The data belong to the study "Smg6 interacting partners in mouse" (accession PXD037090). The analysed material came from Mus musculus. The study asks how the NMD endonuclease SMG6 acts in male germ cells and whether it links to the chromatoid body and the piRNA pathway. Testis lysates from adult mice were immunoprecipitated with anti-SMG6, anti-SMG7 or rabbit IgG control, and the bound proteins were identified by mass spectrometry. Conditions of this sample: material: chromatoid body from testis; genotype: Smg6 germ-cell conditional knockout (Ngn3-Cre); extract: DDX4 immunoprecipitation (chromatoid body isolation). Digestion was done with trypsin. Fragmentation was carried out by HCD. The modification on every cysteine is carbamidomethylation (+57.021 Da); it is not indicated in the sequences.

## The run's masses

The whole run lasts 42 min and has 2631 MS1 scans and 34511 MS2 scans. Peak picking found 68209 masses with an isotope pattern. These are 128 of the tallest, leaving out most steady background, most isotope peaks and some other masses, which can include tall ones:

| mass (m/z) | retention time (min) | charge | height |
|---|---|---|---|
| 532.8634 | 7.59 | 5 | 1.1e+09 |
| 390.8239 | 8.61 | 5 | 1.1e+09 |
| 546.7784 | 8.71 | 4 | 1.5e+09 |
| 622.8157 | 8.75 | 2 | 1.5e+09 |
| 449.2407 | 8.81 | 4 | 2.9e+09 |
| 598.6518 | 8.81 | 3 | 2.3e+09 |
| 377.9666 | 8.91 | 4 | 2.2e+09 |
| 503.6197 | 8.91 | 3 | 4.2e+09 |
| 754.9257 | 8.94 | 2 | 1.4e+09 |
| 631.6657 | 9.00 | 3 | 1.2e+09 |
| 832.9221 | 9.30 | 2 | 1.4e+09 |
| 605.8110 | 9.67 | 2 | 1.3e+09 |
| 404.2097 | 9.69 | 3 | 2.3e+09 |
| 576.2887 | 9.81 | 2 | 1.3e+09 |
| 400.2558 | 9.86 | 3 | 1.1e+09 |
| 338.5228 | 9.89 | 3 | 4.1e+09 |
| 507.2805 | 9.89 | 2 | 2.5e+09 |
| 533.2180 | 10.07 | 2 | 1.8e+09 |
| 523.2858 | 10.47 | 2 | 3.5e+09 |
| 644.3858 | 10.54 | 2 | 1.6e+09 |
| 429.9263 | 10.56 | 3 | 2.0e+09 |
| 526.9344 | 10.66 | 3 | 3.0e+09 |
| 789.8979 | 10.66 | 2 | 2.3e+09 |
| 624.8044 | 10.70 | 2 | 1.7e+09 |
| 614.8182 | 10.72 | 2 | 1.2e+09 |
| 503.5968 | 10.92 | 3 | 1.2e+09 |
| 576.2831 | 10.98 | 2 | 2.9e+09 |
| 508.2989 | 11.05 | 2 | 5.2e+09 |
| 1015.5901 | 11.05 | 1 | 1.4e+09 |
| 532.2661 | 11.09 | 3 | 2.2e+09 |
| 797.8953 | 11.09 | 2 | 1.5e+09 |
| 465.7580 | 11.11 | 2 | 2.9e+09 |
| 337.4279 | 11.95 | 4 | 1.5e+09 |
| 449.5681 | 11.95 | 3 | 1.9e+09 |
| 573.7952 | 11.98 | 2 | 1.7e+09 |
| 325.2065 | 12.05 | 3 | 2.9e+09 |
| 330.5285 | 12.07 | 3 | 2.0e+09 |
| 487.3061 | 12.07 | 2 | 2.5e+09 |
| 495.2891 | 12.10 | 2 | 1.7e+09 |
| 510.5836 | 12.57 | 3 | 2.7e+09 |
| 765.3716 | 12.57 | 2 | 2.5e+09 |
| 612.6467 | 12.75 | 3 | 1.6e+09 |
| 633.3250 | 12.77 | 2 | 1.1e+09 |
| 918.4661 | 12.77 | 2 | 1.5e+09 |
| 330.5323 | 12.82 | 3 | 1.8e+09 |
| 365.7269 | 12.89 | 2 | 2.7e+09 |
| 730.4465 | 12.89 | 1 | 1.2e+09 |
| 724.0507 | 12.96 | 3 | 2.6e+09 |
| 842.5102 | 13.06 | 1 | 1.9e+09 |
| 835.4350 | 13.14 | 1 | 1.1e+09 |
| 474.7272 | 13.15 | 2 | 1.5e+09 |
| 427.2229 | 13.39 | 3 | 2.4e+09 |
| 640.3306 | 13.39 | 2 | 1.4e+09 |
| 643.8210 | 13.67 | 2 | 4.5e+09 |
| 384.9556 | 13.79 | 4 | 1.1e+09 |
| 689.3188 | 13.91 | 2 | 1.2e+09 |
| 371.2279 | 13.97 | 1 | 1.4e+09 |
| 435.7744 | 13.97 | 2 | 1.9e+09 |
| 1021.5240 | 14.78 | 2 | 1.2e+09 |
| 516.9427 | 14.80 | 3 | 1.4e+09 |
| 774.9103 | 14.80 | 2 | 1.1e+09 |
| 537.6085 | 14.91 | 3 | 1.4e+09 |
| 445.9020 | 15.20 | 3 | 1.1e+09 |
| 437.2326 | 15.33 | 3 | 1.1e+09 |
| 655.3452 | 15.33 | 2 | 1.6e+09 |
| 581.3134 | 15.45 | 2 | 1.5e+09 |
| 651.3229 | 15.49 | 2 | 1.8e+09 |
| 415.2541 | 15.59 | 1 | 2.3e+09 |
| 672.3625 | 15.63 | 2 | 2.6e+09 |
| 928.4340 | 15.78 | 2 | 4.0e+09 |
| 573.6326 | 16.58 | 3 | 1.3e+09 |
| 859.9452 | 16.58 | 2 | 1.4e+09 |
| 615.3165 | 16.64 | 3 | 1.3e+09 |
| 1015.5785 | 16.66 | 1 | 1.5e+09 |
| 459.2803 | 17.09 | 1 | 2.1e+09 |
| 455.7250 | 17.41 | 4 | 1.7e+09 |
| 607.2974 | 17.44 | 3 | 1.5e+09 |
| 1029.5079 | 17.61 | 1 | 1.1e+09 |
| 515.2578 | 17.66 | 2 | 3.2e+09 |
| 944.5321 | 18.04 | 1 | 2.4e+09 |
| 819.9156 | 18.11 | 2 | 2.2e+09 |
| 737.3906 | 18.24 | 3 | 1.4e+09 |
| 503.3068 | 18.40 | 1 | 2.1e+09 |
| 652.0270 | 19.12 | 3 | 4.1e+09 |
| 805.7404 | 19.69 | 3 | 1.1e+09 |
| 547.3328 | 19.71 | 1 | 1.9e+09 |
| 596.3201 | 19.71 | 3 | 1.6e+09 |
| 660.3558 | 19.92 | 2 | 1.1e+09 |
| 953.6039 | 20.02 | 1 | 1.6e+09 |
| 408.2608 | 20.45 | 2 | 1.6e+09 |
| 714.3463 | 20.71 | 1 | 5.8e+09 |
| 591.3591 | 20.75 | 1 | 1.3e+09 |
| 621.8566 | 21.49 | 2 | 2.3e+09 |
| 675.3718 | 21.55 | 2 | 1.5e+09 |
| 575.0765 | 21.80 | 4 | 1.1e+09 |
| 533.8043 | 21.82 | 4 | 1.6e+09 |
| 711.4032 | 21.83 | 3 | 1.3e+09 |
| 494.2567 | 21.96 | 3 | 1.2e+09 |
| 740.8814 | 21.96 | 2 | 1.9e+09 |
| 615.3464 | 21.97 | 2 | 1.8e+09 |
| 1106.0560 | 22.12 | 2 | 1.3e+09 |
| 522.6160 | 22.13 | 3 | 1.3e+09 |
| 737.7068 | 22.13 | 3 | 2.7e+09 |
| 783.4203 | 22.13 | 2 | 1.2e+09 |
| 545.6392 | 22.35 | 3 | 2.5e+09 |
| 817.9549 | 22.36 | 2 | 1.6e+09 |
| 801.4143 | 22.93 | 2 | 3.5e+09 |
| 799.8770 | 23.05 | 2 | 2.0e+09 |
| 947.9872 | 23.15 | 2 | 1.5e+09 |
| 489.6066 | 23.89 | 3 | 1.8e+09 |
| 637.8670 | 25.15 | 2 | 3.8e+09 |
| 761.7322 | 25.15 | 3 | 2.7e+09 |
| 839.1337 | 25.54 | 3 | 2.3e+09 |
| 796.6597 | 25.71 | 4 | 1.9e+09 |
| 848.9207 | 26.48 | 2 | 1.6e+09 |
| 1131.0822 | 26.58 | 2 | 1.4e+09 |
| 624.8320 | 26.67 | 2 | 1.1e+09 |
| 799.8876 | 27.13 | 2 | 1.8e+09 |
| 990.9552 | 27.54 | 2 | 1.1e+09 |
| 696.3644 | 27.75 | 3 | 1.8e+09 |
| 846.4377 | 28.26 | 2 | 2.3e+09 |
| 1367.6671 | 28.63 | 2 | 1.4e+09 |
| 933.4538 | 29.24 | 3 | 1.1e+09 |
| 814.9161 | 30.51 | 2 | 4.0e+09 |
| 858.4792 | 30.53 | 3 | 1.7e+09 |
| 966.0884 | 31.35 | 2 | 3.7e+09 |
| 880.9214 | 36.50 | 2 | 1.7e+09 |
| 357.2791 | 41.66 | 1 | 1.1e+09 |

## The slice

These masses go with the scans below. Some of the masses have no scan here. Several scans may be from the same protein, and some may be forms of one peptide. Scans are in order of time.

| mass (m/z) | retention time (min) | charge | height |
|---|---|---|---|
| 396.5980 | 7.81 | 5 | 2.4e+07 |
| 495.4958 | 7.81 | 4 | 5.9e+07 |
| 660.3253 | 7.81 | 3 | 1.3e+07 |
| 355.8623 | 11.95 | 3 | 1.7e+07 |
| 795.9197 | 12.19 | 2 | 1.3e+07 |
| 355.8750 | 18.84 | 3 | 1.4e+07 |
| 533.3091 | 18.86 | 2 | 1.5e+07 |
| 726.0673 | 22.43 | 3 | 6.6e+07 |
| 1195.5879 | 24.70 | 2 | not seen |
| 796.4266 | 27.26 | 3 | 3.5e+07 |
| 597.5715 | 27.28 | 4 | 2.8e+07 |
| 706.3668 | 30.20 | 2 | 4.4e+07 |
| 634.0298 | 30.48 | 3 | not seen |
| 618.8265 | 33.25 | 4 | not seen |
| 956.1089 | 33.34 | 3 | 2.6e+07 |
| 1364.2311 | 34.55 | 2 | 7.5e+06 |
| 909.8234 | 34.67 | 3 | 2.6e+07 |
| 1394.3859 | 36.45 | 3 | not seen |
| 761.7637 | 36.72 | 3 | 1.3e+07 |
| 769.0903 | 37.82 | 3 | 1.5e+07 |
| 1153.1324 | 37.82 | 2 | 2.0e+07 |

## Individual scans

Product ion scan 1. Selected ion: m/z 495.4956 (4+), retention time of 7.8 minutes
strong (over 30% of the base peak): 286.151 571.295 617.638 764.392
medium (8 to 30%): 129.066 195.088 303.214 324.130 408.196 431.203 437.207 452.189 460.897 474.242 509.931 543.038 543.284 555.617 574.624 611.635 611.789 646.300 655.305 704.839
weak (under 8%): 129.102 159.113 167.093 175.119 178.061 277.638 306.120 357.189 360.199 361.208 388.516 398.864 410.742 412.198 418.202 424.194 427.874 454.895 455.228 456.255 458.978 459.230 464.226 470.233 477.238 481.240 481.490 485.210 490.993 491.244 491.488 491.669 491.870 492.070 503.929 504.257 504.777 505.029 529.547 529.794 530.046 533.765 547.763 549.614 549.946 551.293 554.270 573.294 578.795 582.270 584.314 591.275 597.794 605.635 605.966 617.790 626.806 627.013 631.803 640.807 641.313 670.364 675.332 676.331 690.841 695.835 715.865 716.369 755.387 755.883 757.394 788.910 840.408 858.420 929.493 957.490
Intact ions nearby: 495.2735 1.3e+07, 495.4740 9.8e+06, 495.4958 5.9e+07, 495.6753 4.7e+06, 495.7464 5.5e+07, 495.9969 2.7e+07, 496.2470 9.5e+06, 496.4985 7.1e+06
Candidate peptides:
1. GAEGHPGERPPHSVPNNAR, near certain, 99%
Source protein: N-alpha-acetyltransferase 30 (Naa30, Q8CES0)
Peaks accounted for: b2 129.066; int GH-28 167.093; y1 175.119; int GH 195.088; y5-17(2+) 277.638; y5(2+) 286.151; int EGH-18 306.120; int EGH 324.130; y3 360.199; b12(3+) 408.196; a5 424.194; b13(3+) 437.207; b5 452.189; b14(3+) 470.233; y4 474.242; y18(4+) 481.240; y18(4+)+i 481.490; p-18(4+) 490.993; p-18(4+)+i 491.244; y14(3+) 509.931; y5-17 554.270; y15(3+) 555.617; y5 571.295; y16(3+) 574.624; b12(2+) 611.789; y17(3+) 617.638; y18(3+) 641.313; b13-18(2+) 646.300; b13(2+) 655.305; y6 670.364; b14-18(2+) 695.835; b14(2+) 704.839; y13(2+) 715.865; y13(2+)+i 716.369; y14-18(2+) 755.387; y14-17(2+) 755.883; y7 757.394; y14(2+) 764.392

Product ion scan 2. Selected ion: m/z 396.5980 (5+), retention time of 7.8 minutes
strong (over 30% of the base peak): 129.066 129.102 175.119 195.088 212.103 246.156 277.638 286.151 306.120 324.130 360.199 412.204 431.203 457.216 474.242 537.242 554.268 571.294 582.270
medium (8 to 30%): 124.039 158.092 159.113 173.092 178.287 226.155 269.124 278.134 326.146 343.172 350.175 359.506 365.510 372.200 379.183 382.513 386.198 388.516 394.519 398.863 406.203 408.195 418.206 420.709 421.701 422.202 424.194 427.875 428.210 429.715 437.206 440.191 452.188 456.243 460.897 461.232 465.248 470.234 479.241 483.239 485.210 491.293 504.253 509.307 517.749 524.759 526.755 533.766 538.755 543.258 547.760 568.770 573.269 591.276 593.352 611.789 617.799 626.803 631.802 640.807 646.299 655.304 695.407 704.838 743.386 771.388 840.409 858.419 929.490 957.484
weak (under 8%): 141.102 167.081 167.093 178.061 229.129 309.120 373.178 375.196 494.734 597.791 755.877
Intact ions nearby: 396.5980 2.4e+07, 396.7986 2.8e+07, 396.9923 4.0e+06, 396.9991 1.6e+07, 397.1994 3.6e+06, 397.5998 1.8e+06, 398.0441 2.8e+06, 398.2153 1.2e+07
The same neutral mass as scan 1, at another charge and at about the same time. Recurring here: scan 1's b13(2+), b13(3+), b14(2+), y1, y3, y4, y5 and y5(2+).
Candidate peptides:
1. GAEGHPGERPPHSVPNNAR, near certain, 99%
Source protein: N-alpha-acetyltransferase 30 (Naa30, Q8CES0)
Peaks accounted for: b2 129.066; y1-17 158.092; int GH-28 167.093; y1 175.119; int GH 195.088; int PN 212.103; y2-17 229.129; y2 246.156; y5-17(2+) 277.638; y5(2+) 286.151; int EGH-18 306.120; int EGH 324.130; int PNN 326.146; y3-17 343.172; y3 360.199; b12(3+) 408.195; a5 424.194; b13(3+) 437.206; b5 452.188; y4-17 457.216; y4 474.242; b10(2+) 494.734; b11(2+) 543.258; y5-17 554.268; y5 571.294; b12(2+) 611.789; b13-18(2+) 646.299; b13(2+) 655.304; b14(2+) 704.838; y14-17(2+) 755.877

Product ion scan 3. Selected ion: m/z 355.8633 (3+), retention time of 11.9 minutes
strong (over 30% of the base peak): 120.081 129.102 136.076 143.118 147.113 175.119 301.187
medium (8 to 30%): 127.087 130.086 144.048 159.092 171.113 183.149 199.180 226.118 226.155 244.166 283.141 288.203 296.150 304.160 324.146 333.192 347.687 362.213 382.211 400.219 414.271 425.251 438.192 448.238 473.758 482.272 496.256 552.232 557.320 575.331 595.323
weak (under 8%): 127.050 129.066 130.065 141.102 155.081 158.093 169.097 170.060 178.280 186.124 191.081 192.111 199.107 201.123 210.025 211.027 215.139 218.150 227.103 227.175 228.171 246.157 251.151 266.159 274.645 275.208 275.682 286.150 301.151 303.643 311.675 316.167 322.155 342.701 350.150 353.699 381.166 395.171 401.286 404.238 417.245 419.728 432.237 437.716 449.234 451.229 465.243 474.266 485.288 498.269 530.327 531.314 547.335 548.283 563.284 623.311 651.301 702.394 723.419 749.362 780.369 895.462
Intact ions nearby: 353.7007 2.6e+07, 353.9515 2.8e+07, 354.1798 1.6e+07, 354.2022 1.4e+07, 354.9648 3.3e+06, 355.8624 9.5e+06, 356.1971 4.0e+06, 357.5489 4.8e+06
Candidate peptides:
1. AVGDKVYWK, near certain, 99%
Source protein: FLYWCH-type zinc finger-containing protein 1 (Flywch1, Q8CI03)
Peaks accounted for: y1-18 129.102; y1-17 130.086; imm Y 136.076; a2 143.118; y1 147.113; imm W 159.092; b2 171.113; int GDK 301.151; y2-17 316.167; y2 333.192; y5-17(2+) 353.699; y5(2+) 362.213; int VGDK 400.219; y6(2+) 419.728; y7(2+) 448.238; b8-18(2+) 451.229; y3 496.256; y4 595.323; y5 723.419; y7 895.462

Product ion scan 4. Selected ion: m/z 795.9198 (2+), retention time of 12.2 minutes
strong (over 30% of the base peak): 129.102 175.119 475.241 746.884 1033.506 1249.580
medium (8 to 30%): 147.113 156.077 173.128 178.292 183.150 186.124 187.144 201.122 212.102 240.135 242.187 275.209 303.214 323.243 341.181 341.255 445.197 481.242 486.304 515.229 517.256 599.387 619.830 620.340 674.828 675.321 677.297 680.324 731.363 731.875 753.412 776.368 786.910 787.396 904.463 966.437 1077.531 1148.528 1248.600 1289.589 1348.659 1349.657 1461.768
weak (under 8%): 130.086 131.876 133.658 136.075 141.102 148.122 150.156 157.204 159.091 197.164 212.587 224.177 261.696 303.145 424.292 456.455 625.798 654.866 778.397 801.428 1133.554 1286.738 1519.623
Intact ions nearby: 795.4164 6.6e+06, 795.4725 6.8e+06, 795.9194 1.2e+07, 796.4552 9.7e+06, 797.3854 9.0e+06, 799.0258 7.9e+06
Candidate peptides:
1. KLVTDEKVSDNWR with an M+1 precursor, near certain, 99%
Source protein: Low molecular weight phosphotyrosine protein phosphatase (Acp1, Q9D358)
Peaks accounted for: imm W 159.091; y1 175.119; b2-18 224.177; b2 242.187; b3-18 323.243; b3 341.255; b4-18 424.292; y3 475.241; y8(2+) 517.256; y11(2+) 674.828; y5 677.297; y12(2+) 731.363; y6 776.368; p-17(2+) 786.910; y7 904.463; y8 1033.506; y9 1148.528; y10 1249.580; y11 1348.659; y11+i 1349.657

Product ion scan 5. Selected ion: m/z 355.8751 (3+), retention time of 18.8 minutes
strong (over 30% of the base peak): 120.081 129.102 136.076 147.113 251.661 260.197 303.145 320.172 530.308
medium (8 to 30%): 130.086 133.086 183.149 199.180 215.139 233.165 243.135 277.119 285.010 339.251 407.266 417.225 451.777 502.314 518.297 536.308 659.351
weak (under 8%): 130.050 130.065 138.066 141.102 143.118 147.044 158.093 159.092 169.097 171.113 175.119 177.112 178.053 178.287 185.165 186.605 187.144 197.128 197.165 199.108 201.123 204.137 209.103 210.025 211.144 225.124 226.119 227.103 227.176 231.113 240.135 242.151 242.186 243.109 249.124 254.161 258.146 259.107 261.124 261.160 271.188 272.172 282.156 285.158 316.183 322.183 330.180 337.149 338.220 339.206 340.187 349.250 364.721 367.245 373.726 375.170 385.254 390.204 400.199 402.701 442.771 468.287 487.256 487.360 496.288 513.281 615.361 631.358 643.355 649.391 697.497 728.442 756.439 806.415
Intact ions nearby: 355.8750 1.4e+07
Candidate peptides:
1. YRPLEFLK, near certain, 99%
Source protein: FLYWCH-type zinc finger-containing protein 1 (Flywch1, Q8CI03)
Peaks accounted for: imm F 120.081; y1-18 129.102; y1-17 130.086; imm Y 136.076; y1 147.113; int PL-28 183.149; y3(2+) 204.137; int PL 211.144; int LE-28 215.139; int LE-18 225.124; int FL-28 233.165; y2-18 242.186; int LE 243.135; int EF-28 249.124; int RP 254.161; int EF-18 259.107; y2 260.197; int FL 261.160; int EF 277.119; b2-17 303.145; b2 320.172; b5(2+) 330.180; int PLE 340.187; y6-18(2+) 364.721; int RPL 367.245; y6(2+) 373.726; int LEF 390.204; b3-17 400.199; y3 407.266; b3 417.225; y7-18(2+) 442.771; y7(2+) 451.777; int PLEF 487.256; int RPLE 496.288; a4 502.314; b4-17 513.281; y4-18 518.297; b4 530.308; y4 536.308; a5 631.358; y5 649.391; b5 659.351; y6-18 728.442; b6 806.415

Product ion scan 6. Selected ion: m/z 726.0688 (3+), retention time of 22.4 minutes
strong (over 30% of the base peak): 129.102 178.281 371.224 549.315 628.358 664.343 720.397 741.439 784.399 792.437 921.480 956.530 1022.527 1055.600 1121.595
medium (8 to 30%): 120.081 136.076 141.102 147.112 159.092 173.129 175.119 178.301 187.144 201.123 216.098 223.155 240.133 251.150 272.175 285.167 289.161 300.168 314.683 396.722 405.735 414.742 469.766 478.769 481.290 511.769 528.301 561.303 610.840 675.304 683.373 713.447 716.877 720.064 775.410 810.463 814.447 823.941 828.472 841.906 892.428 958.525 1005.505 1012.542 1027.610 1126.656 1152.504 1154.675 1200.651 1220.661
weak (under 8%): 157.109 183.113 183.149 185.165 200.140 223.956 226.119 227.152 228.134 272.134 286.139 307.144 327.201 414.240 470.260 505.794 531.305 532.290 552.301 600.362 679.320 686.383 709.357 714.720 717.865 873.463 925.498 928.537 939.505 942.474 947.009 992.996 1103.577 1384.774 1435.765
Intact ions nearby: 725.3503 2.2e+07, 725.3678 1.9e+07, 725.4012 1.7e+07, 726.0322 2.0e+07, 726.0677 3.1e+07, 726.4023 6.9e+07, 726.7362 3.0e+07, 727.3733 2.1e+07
Candidate peptides:
1. RQPVFISQVVTEKDFLNR, near certain, 99%
Source protein: Protein transport protein Sec31A (Sec31a, Q3UPL0)
Peaks accounted for: imm F 120.081; y1-18 157.109; int IS-28 173.129; y1 175.119; int IS-18 183.113; int QV-28 200.140; int IS 201.123; int SQ 216.098; int QP 226.119; int QV 228.134; y2-17 272.134; b2 285.167; y2 289.161; b5(2+) 314.683; int QVV 327.201; b6(2+) 371.224; y6(2+) 396.722; b7-18(2+) 405.735; b7(2+) 414.742; b8-18(2+) 469.766; b8-17(2+) 470.260; b8(2+) 478.769; b4 481.290; y8(2+) 511.769; b9(2+) 528.301; y4-18 531.305; y4-17 532.290; y4 549.315; y9-18(2+) 552.301; y9(2+) 561.303; a5 600.362; y10(2+) 610.840; b5 628.358; y5 664.343; a6 713.447; p-18(3+) 720.064; p-17(3+) 720.397; b6 741.439; y6-17 775.410; y6 792.437; b7-18 810.463; b14(2+) 814.447; b7 828.472; y7 921.480; a8 928.537; b8-17 939.505; b8 956.530; y8-17 1005.505; y8 1022.527; a9 1027.610; b9 1055.600; y9-18 1103.577; y9 1121.595; b10 1154.675; y10 1220.661; b12 1384.774; y12 1435.765

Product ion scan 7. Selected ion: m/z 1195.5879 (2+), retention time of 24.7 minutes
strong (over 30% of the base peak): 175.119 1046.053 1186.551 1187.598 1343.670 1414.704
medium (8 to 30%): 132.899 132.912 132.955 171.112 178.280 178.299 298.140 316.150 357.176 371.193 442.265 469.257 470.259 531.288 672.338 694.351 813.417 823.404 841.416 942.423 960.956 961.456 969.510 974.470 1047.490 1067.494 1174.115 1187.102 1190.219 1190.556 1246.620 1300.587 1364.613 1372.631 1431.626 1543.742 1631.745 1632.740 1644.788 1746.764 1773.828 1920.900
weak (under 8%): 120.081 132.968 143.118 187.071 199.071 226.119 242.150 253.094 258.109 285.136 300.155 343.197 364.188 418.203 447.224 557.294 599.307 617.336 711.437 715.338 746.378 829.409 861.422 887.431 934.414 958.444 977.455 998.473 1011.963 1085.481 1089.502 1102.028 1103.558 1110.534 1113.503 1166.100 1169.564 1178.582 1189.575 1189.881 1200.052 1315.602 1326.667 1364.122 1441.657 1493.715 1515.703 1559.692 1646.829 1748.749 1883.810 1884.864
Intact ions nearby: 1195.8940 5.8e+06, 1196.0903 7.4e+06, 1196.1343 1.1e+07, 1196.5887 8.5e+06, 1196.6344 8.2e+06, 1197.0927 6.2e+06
Candidate peptides:
1. VAEGIFETEAPGGYKFYLQDR, near certain, 99%
Source protein: Glyoxalase domain-containing protein 4 (Glod4, Q9CPV4)
Peaks accounted for: imm F 120.081; a2 143.118; b2 171.112; y1 175.119; int APG 226.119; int AEG 258.109; int EAP 298.140; b3 300.155; b4 357.176; int AEGI 371.193; y3 418.203; a5 442.265; int EGIF 447.224; b5 470.259; y4 531.288; b6-18 599.307; b6 617.336; y11(2+) 672.338; y5 694.351; b7 746.378; y6-18 823.404; b8-18 829.409; y6 841.416; y15(2+) 887.431; b9-18 958.444; y16(2+) 960.956; y16(2+)+i 961.456; y7 969.510; b10 1047.490; y19-17(2+) 1102.028; y19(2+) 1110.534; y10 1246.620; y11 1343.670; y12 1414.704; y13 1543.742; y14 1644.788; y15 1773.828; y16 1920.900
Likely interfering peptide: ESVLQFHPQANIEAHHDSIMNPDYNVEFFR, charge 3, m/z 1195.56; its peaks: b3 316.150; y3 469.257; b5 557.294; y7 974.470; y8 1089.502; y9 1186.551; y10 1300.587; y11 1431.626; y13 1631.745; y14 1746.764

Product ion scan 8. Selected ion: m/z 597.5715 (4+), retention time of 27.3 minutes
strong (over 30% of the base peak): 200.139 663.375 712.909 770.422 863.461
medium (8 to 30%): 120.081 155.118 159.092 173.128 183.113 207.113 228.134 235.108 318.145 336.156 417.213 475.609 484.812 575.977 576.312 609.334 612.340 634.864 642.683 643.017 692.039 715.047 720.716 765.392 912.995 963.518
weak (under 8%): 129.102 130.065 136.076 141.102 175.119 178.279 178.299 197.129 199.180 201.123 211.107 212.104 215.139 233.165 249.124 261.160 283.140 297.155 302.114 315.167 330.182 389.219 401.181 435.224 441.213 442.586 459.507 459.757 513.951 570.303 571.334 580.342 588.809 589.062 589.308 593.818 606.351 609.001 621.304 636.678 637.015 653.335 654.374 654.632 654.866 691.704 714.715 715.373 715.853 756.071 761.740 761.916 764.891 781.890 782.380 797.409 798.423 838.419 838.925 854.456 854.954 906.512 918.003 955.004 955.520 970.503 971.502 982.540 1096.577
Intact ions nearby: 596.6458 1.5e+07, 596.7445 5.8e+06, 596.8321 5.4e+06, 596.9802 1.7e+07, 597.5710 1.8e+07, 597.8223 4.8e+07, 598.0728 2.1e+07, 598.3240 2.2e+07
Candidate peptides:
1. NISFTVWDVGGQDKIRPLWR, near certain, 99%
Source protein: ADP-ribosylation factor 1 (Arf1, P84078) (or a close relative)
Peaks accounted for: imm F 120.081; imm W 159.092; int IS-28 173.128; y1 175.119; int IS-18 183.113; a2 200.139; int IS 201.123; int SF-28 207.113; b2-17 211.107; b2 228.134; int SF 235.108; int FT 249.124; b3-18 297.155; int WD 302.114; b3 315.167; int SFT-18 318.145; int SFT 336.156; int VWD 401.181; int SFTV 435.224; y11(3+) 442.586; y12(3+) 475.609; y7(2+) 484.812; y13(3+) 513.951; y4 571.334; y14(3+) 575.977; y14(3+)+i 576.312; y9(2+) 606.351; y15(3+) 609.001; y15(3+)+i 609.334; y10(2+) 634.864; y16(3+) 642.683; y16(3+)+i 643.017; y11-18(2+) 654.374; y11-17(2+) 654.866; y11(2+) 663.375; y17(3+) 691.704; y17(3+)+i 692.039; y12(2+) 712.909; y18(3+) 720.716; y13-17(2+) 761.916; y13(2+) 770.422; y14-18(2+) 854.456; y14-17(2+) 854.954; y14(2+) 863.461; y15(2+) 912.995; y16-17(2+) 955.004; y16(2+) 963.518

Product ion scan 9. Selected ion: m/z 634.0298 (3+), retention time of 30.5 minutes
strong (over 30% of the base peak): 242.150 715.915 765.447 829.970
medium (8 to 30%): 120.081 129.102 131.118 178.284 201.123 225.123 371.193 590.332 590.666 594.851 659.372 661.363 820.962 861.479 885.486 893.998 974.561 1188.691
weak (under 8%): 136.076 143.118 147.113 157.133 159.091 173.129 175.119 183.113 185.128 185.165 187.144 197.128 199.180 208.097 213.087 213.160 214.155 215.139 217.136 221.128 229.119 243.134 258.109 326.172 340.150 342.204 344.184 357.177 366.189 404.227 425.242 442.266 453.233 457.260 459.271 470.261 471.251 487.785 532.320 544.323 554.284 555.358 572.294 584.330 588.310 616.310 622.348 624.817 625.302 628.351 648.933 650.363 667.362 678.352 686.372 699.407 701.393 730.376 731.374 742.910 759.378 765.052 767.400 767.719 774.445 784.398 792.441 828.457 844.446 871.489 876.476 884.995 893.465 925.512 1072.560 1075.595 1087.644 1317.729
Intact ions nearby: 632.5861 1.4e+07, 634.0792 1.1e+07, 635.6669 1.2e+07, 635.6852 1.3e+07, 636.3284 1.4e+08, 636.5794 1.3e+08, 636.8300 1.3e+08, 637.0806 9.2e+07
Candidate peptides:
1. LQEVIETLLSLEKQTR, near certain, 99%
Source protein: 26S proteasome non-ATPase regulatory subunit 12 (Psmd12, Q9D8W5)
Peaks accounted for: int LS-28 173.129; y1 175.119; int LS-18 183.113; int VI-28 185.165; int TL-28 187.144; int TL-18 197.128; int LS 201.123; int VI 213.160; a2 214.155; int TL 215.139; b2-17 225.123; int EV 229.119; b2 242.150; int IE 243.134; int QE 258.109; int IET-18 326.172; int EVI 342.204; int IET 344.184; int QEV 357.177; b3 371.193; y3 404.227; a4 442.266; b4-17 453.233; b4 470.261; y8(2+) 487.785; y4 532.320; y9(2+) 544.323; y10(2+) 594.851; p-17(3+) 628.351; y11-18(2+) 650.363; y11(2+) 659.372; y5 661.363; y12(2+) 715.915; y13(2+) 765.447; y6 774.445; y14-18(2+) 820.962; y14(2+) 829.970; y7-17 844.446; y7 861.479; y15-18(2+) 884.995; y15-17(2+) 885.486; y15(2+) 893.998; y8 974.561; y9 1087.644; y10 1188.691; y11 1317.729

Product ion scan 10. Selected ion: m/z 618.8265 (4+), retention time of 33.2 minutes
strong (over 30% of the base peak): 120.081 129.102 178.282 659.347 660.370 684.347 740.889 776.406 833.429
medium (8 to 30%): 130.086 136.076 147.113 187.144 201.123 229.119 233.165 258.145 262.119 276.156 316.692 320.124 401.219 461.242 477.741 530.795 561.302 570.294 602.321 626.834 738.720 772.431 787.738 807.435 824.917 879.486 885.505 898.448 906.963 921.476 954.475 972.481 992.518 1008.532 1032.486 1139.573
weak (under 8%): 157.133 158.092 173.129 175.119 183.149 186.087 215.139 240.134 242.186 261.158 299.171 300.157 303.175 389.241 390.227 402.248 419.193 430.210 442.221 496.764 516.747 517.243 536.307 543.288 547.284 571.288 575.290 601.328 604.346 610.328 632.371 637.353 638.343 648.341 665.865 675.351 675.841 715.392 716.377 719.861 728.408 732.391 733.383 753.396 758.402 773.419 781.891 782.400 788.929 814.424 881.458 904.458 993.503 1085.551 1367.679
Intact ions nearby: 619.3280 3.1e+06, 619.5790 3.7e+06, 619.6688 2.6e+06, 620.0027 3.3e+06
Candidate peptides:
1. LKGFDVFNALDLMENKTFLEK, near certain, 99%
Source protein: Glycylpeptide N-tetradecanoyltransferase 2 (Nmt2, O70311)
Peaks accounted for: imm F 120.081; y1-18 129.102; y1-17 130.086; y1 147.113; int NA-28 158.092; int NA 186.087; int LD-28 201.123; int LD 229.119; int FL-28 233.165; b2 242.186; y2-18 258.145; int FL 261.158; int FN 262.119; y2 276.156; int NAL 299.171; int ALD 300.157; int GFD 320.124; y3 389.241; int GFDV 419.193; b8(2+) 461.242; b9(2+) 496.764; y4 536.307; b5-18 543.288; b5 561.302; y9(2+) 570.294; y10(2+) 626.834; a6 632.371; y5 637.353; b6 660.370; y11(2+) 684.347; y12(2+) 740.889; y13(2+) 776.406; b7 807.435; y14-17(2+) 824.917; y14(2+) 833.429; y7 879.486; y15-17(2+) 898.448; b8-17 904.458; y15(2+) 906.963; b8 921.476; b9 992.518; y8 1008.532; y9 1139.573; y11 1367.679
Likely interfering peptide: MSQVAPSLSALIGEAVGAR, charge 3, m/z 619.67; its peaks: y1 175.119; y3 303.175; y4 402.248; b5 517.243; y6 602.321; y7 659.347; y8 772.431; b10 972.481

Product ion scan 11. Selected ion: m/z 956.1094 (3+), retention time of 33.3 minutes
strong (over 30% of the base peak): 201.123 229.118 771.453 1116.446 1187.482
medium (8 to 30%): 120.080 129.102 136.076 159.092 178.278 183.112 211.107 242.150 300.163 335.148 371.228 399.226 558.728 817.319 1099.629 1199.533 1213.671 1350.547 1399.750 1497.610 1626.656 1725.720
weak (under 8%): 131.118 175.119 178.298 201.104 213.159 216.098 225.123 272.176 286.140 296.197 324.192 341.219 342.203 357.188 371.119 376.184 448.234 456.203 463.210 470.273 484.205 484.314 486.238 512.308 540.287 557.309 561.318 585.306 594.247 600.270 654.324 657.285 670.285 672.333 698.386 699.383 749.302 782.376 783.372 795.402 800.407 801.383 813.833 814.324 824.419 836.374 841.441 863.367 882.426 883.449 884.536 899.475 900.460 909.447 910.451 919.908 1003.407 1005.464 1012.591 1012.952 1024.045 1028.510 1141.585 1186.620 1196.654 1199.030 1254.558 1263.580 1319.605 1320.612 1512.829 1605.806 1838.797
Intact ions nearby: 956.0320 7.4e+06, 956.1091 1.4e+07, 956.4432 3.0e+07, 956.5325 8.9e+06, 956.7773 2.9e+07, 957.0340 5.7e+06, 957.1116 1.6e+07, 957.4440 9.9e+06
Candidate peptides: unknown

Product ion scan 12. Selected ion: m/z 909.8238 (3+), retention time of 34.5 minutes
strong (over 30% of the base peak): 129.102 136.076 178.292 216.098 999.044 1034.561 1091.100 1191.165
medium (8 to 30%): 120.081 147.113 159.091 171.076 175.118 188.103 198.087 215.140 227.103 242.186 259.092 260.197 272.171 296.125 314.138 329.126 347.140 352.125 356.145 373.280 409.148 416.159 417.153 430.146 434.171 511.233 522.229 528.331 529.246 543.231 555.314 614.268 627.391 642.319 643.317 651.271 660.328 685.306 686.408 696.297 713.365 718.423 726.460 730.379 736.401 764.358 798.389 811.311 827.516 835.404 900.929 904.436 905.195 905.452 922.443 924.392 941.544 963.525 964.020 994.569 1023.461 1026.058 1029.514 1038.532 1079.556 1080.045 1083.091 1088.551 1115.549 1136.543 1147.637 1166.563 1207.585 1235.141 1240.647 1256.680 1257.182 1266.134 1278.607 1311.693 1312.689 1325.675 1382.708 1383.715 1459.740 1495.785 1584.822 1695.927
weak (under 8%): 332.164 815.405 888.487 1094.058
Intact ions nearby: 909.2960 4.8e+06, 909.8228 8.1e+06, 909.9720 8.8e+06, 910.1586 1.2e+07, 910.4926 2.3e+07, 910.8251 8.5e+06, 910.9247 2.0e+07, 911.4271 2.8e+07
Candidate peptides:
1. NTMSLLAANNLLAGLRGEAMPSELKL, very likely, 90%
Source protein: Glyoxylate reductase/hydroxypyruvate reductase (Grhpr, Q91Z53)
Peaks accounted for: a2 188.103; b2-18 198.087; b2 216.098; y2-18 242.186; y2 260.197; b3-18 329.126; int MSL 332.164; b3 347.140; y3 373.280; b4-18 416.159; b4 434.171; b5-18 529.246; int PSELK 555.314; b6-18 642.319; b6-17 643.317; b6 660.328; y6 686.408; b7-18 713.365; y14(2+) 736.401; y8 888.487; y18(2+) 963.525; y18(2+)+i 964.020; y19(2+) 999.044; y20-17(2+) 1026.058; y20(2+) 1034.561; y21(2+) 1091.100; y22(2+) 1147.637; y23(2+) 1191.165; b12 1256.680; y13-17 1383.715

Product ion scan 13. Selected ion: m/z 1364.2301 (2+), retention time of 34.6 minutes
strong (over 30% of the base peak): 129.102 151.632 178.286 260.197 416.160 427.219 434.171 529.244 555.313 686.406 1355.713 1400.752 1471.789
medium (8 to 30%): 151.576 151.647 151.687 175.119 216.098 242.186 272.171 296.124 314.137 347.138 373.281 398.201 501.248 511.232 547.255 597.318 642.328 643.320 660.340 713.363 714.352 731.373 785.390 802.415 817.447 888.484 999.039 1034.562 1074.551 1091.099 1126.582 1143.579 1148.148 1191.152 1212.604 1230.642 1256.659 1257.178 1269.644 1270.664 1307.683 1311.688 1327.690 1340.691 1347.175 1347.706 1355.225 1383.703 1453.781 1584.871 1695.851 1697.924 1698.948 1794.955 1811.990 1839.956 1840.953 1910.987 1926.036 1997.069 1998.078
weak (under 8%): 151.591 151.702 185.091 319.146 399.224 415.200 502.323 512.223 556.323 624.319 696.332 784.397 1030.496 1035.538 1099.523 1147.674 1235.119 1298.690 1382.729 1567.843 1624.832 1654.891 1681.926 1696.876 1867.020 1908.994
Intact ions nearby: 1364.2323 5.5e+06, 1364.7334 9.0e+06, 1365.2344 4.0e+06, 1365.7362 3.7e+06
The same neutral mass as scan 12, at another charge and at about the same time. Shared peaks include that scan's y2, y3, y6, y8, y19(2+), y20(2+), y21(2+) and y23(2+).
Candidate peptides:
1. NTMSLLAANNLLAGLRGEAMPSELKL, near certain, 99%
Source protein: Glyoxylate reductase/hydroxypyruvate reductase (Grhpr, Q91Z53)
Peaks accounted for: int PS 185.091; b2 216.098; y2-18 242.186; y2 260.197; a3 319.146; b3 347.138; y3 373.281; b4-18 416.160; int PSEL 427.219; b4 434.171; y4 502.323; b5-18 529.244; b5 547.255; int PSELK 555.313; b6-18 642.328; b6-17 643.320; b6 660.340; y6 686.406; b7-18 713.363; b7-17 714.352; b7 731.373; b8-18 784.397; b8-17 785.390; b8 802.415; y7 817.447; y8 888.484; y19(2+) 999.039; b10 1030.496; y20(2+) 1034.562; y10 1074.551; y21(2+) 1091.099; b11 1143.579; y23(2+) 1191.152; y11 1230.642; b12 1256.659; b25(2+) 1298.690; b13 1327.690; p-18(2+) 1355.225; p-17(2+) 1355.713; y13-18 1382.729; y13-17 1383.703; y13 1400.752; y14-18 1453.781; y14 1471.789; y15-17 1567.843; y15 1584.871; y17-17 1794.955; y17 1811.990; b18 1839.956; b18+i 1840.953; y18-17 1908.994; b19 1910.987; y18 1926.036; y19 1997.069; y19+i 1998.078

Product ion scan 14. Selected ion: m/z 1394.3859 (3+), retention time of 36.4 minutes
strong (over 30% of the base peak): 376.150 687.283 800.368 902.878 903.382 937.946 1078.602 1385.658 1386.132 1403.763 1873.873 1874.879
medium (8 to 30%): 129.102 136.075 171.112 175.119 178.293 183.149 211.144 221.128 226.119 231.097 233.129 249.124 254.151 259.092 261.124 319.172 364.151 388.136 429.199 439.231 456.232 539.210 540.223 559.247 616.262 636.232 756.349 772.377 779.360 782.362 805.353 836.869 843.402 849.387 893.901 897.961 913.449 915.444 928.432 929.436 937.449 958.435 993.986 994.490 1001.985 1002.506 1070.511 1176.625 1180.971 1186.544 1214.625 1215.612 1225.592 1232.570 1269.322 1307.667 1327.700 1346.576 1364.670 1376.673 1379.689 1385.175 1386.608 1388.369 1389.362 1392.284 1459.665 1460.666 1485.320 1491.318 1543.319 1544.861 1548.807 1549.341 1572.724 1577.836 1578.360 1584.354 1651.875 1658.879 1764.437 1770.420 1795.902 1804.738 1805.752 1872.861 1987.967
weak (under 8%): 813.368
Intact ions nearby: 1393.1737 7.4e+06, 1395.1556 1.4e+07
Candidate peptides:
1. GIEEEEILPGFILCEPSNLCHSGRTFDVQIVIIEHK with an M+2 precursor, toss-up, 55%
Source protein: Eukaryotic peptide chain release factor GTP-binding subunit ERF3B (Gspt2, Q149F3), if the peptide is right
Peaks accounted for: y1-18 129.102; b2 171.112; b4 429.199; b5-18 540.223; b6 687.283; a7 772.377; b7-18 782.362; b7 800.368; b8 913.449

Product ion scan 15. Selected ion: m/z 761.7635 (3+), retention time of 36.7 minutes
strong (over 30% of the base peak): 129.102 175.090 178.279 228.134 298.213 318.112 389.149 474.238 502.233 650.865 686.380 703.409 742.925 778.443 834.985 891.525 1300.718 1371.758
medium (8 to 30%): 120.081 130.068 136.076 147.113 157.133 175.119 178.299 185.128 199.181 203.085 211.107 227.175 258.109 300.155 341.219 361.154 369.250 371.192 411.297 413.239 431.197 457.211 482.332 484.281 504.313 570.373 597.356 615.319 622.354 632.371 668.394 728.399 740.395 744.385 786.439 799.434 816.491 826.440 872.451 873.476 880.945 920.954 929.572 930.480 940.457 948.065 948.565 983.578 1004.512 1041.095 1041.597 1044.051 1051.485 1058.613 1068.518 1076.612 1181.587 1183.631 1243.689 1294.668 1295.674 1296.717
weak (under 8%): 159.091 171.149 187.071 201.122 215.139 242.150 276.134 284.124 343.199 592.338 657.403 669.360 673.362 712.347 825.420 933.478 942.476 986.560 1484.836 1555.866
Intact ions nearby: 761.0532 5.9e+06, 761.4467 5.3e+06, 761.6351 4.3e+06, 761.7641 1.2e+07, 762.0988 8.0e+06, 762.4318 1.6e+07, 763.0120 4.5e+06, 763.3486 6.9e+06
Candidate peptides:
1. MADAIILAIAGGQELLAQTQKK, near certain, 99%
Source protein: Protein transport protein Sec31A (Sec31a, Q3UPL0)
Peaks accounted for: y1-18 129.102; y1 147.113; int AI-28 157.133; a2 175.090; int AI 185.128; int AD 187.071; int II-28 199.181; b2 203.085; int II 227.175; int IAG 242.150; int QE 258.109; int AII 298.213; int DAI 300.155; b3 318.112; y6-18(2+) 343.199; a4 361.154; int LAIA 369.250; int QEL 371.192; b4 389.149; int AIIL 411.297; int DAII 413.239; a5 474.238; b5 502.233; y4 504.313; b6 615.319; y11(2+) 622.354; y5 632.371; y12(2+) 650.865; y13(2+) 686.380; y6 703.409; b7 728.399; y14(2+) 742.925; y15(2+) 778.443; b8 799.434; y7 816.491; y16(2+) 834.985; y17(2+) 891.525; y8 929.572; y18(2+) 948.065; y18(2+)+i 948.565; y20(2+) 1041.095; y9-17 1041.597; y9 1058.613; y21(2+) 1076.612; y11 1243.689; y12 1300.718; y13 1371.758; y14 1484.836; y15 1555.866
Likely interfering peptide: VVECIKIILDLISESPIKGR, charge 3, m/z 761.44; its peaks: y1 175.119; y5 570.373; y6 657.403; y8 873.476; y9 986.560

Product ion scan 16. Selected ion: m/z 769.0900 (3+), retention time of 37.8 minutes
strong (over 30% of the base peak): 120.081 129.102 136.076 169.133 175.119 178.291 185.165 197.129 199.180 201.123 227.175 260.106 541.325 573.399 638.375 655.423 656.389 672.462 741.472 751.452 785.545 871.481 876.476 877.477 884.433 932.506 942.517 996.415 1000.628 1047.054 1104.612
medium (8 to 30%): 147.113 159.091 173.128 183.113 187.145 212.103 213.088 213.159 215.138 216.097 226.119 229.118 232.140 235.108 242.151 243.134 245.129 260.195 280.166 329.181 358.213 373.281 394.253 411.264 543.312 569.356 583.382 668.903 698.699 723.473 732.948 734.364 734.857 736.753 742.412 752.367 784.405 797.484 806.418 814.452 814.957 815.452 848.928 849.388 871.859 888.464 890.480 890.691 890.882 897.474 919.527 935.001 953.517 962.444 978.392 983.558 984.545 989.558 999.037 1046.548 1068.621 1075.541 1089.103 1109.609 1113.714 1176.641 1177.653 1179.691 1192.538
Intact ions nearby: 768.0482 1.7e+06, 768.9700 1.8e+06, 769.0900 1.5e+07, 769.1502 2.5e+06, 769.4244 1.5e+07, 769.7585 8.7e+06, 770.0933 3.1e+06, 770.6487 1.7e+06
Candidate peptides:
1. YATDSETVEPVISQLVTVILK, near certain, 99%
Source protein: Serine/threonine-protein kinase ATR (Atr, Q9JKK8)
Peaks accounted for: y1-18 129.102; imm Y 136.076; y1 147.113; y3(2+) 187.145; b2 235.108; y2 260.195; y3 373.281; y5 573.399; y12(2+) 655.423; y6 672.462; y7 785.545; y17-17(2+) 919.527; b9-18 978.392; b9 996.415; y9 1000.628; y10 1113.714; b11 1192.538

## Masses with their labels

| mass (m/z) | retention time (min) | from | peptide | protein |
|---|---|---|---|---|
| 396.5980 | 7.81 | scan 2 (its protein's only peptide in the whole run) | GAEGHPGERPPHSVPNNAR | Naa30 (rests on one peptide) |
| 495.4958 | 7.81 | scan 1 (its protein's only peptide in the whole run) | GAEGHPGERPPHSVPNNAR | Naa30 (rests on one peptide) |
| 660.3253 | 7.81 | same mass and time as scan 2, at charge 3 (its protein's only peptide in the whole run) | GAEGHPGERPPHSVPNNAR | Naa30 (rests on one peptide) |
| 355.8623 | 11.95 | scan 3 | AVGDKVYWK | Flywch1 |
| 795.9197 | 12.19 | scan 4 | KLVTDEKVSDNWR with an M+1 precursor | Acp1 |
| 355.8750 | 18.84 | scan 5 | YRPLEFLK | Flywch1 |
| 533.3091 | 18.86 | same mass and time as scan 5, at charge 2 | YRPLEFLK | Flywch1 |
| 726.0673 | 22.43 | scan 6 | RQPVFISQVVTEKDFLNR | Sec31a |
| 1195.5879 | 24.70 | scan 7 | VAEGIFETEAPGGYKFYLQDR | Glod4 |
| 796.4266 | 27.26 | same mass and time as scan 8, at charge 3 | NISFTVWDVGGQDKIRPLWR | Arf1 (or a close relative) |
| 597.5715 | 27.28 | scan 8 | NISFTVWDVGGQDKIRPLWR | Arf1 (or a close relative) |
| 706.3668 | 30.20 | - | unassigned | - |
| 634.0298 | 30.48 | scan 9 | LQEVIETLLSLEKQTR | Psmd12 |
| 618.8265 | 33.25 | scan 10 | LKGFDVFNALDLMENKTFLEK | Nmt2 |
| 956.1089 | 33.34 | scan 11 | unassigned | - |
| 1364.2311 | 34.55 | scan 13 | NTMSLLAANNLLAGLRGEAMPSELKL | Grhpr |
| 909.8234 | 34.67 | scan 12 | NTMSLLAANNLLAGLRGEAMPSELKL | Grhpr |
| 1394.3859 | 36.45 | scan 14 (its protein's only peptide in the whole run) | GIEEEEILPGFILCEPSNLCHSGRTFDVQIVIIEHK with an M+2 precursor (uncertain) | Gspt2, if the peptide is right (rests on one peptide) |
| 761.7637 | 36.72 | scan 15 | MADAIILAIAGGQELLAQTQKK | Sec31a |
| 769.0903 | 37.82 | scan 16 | YATDSETVEPVISQLVTVILK | Atr |
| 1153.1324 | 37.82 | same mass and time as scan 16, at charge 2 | YATDSETVEPVISQLVTVILK | Atr |

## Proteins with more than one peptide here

- Scans 3 and 5: 2 peptides of FLYWCH-type zinc finger-containing protein 1 (Flywch1, Q8CI03). These scans cover residues 114-122 and 230-237 of its 673 residues.
- Scans 6 and 15: 2 peptides of Protein transport protein Sec31A (Sec31a, Q3UPL0). These scans cover residues 423-440 and 594-615 of its 1230 residues.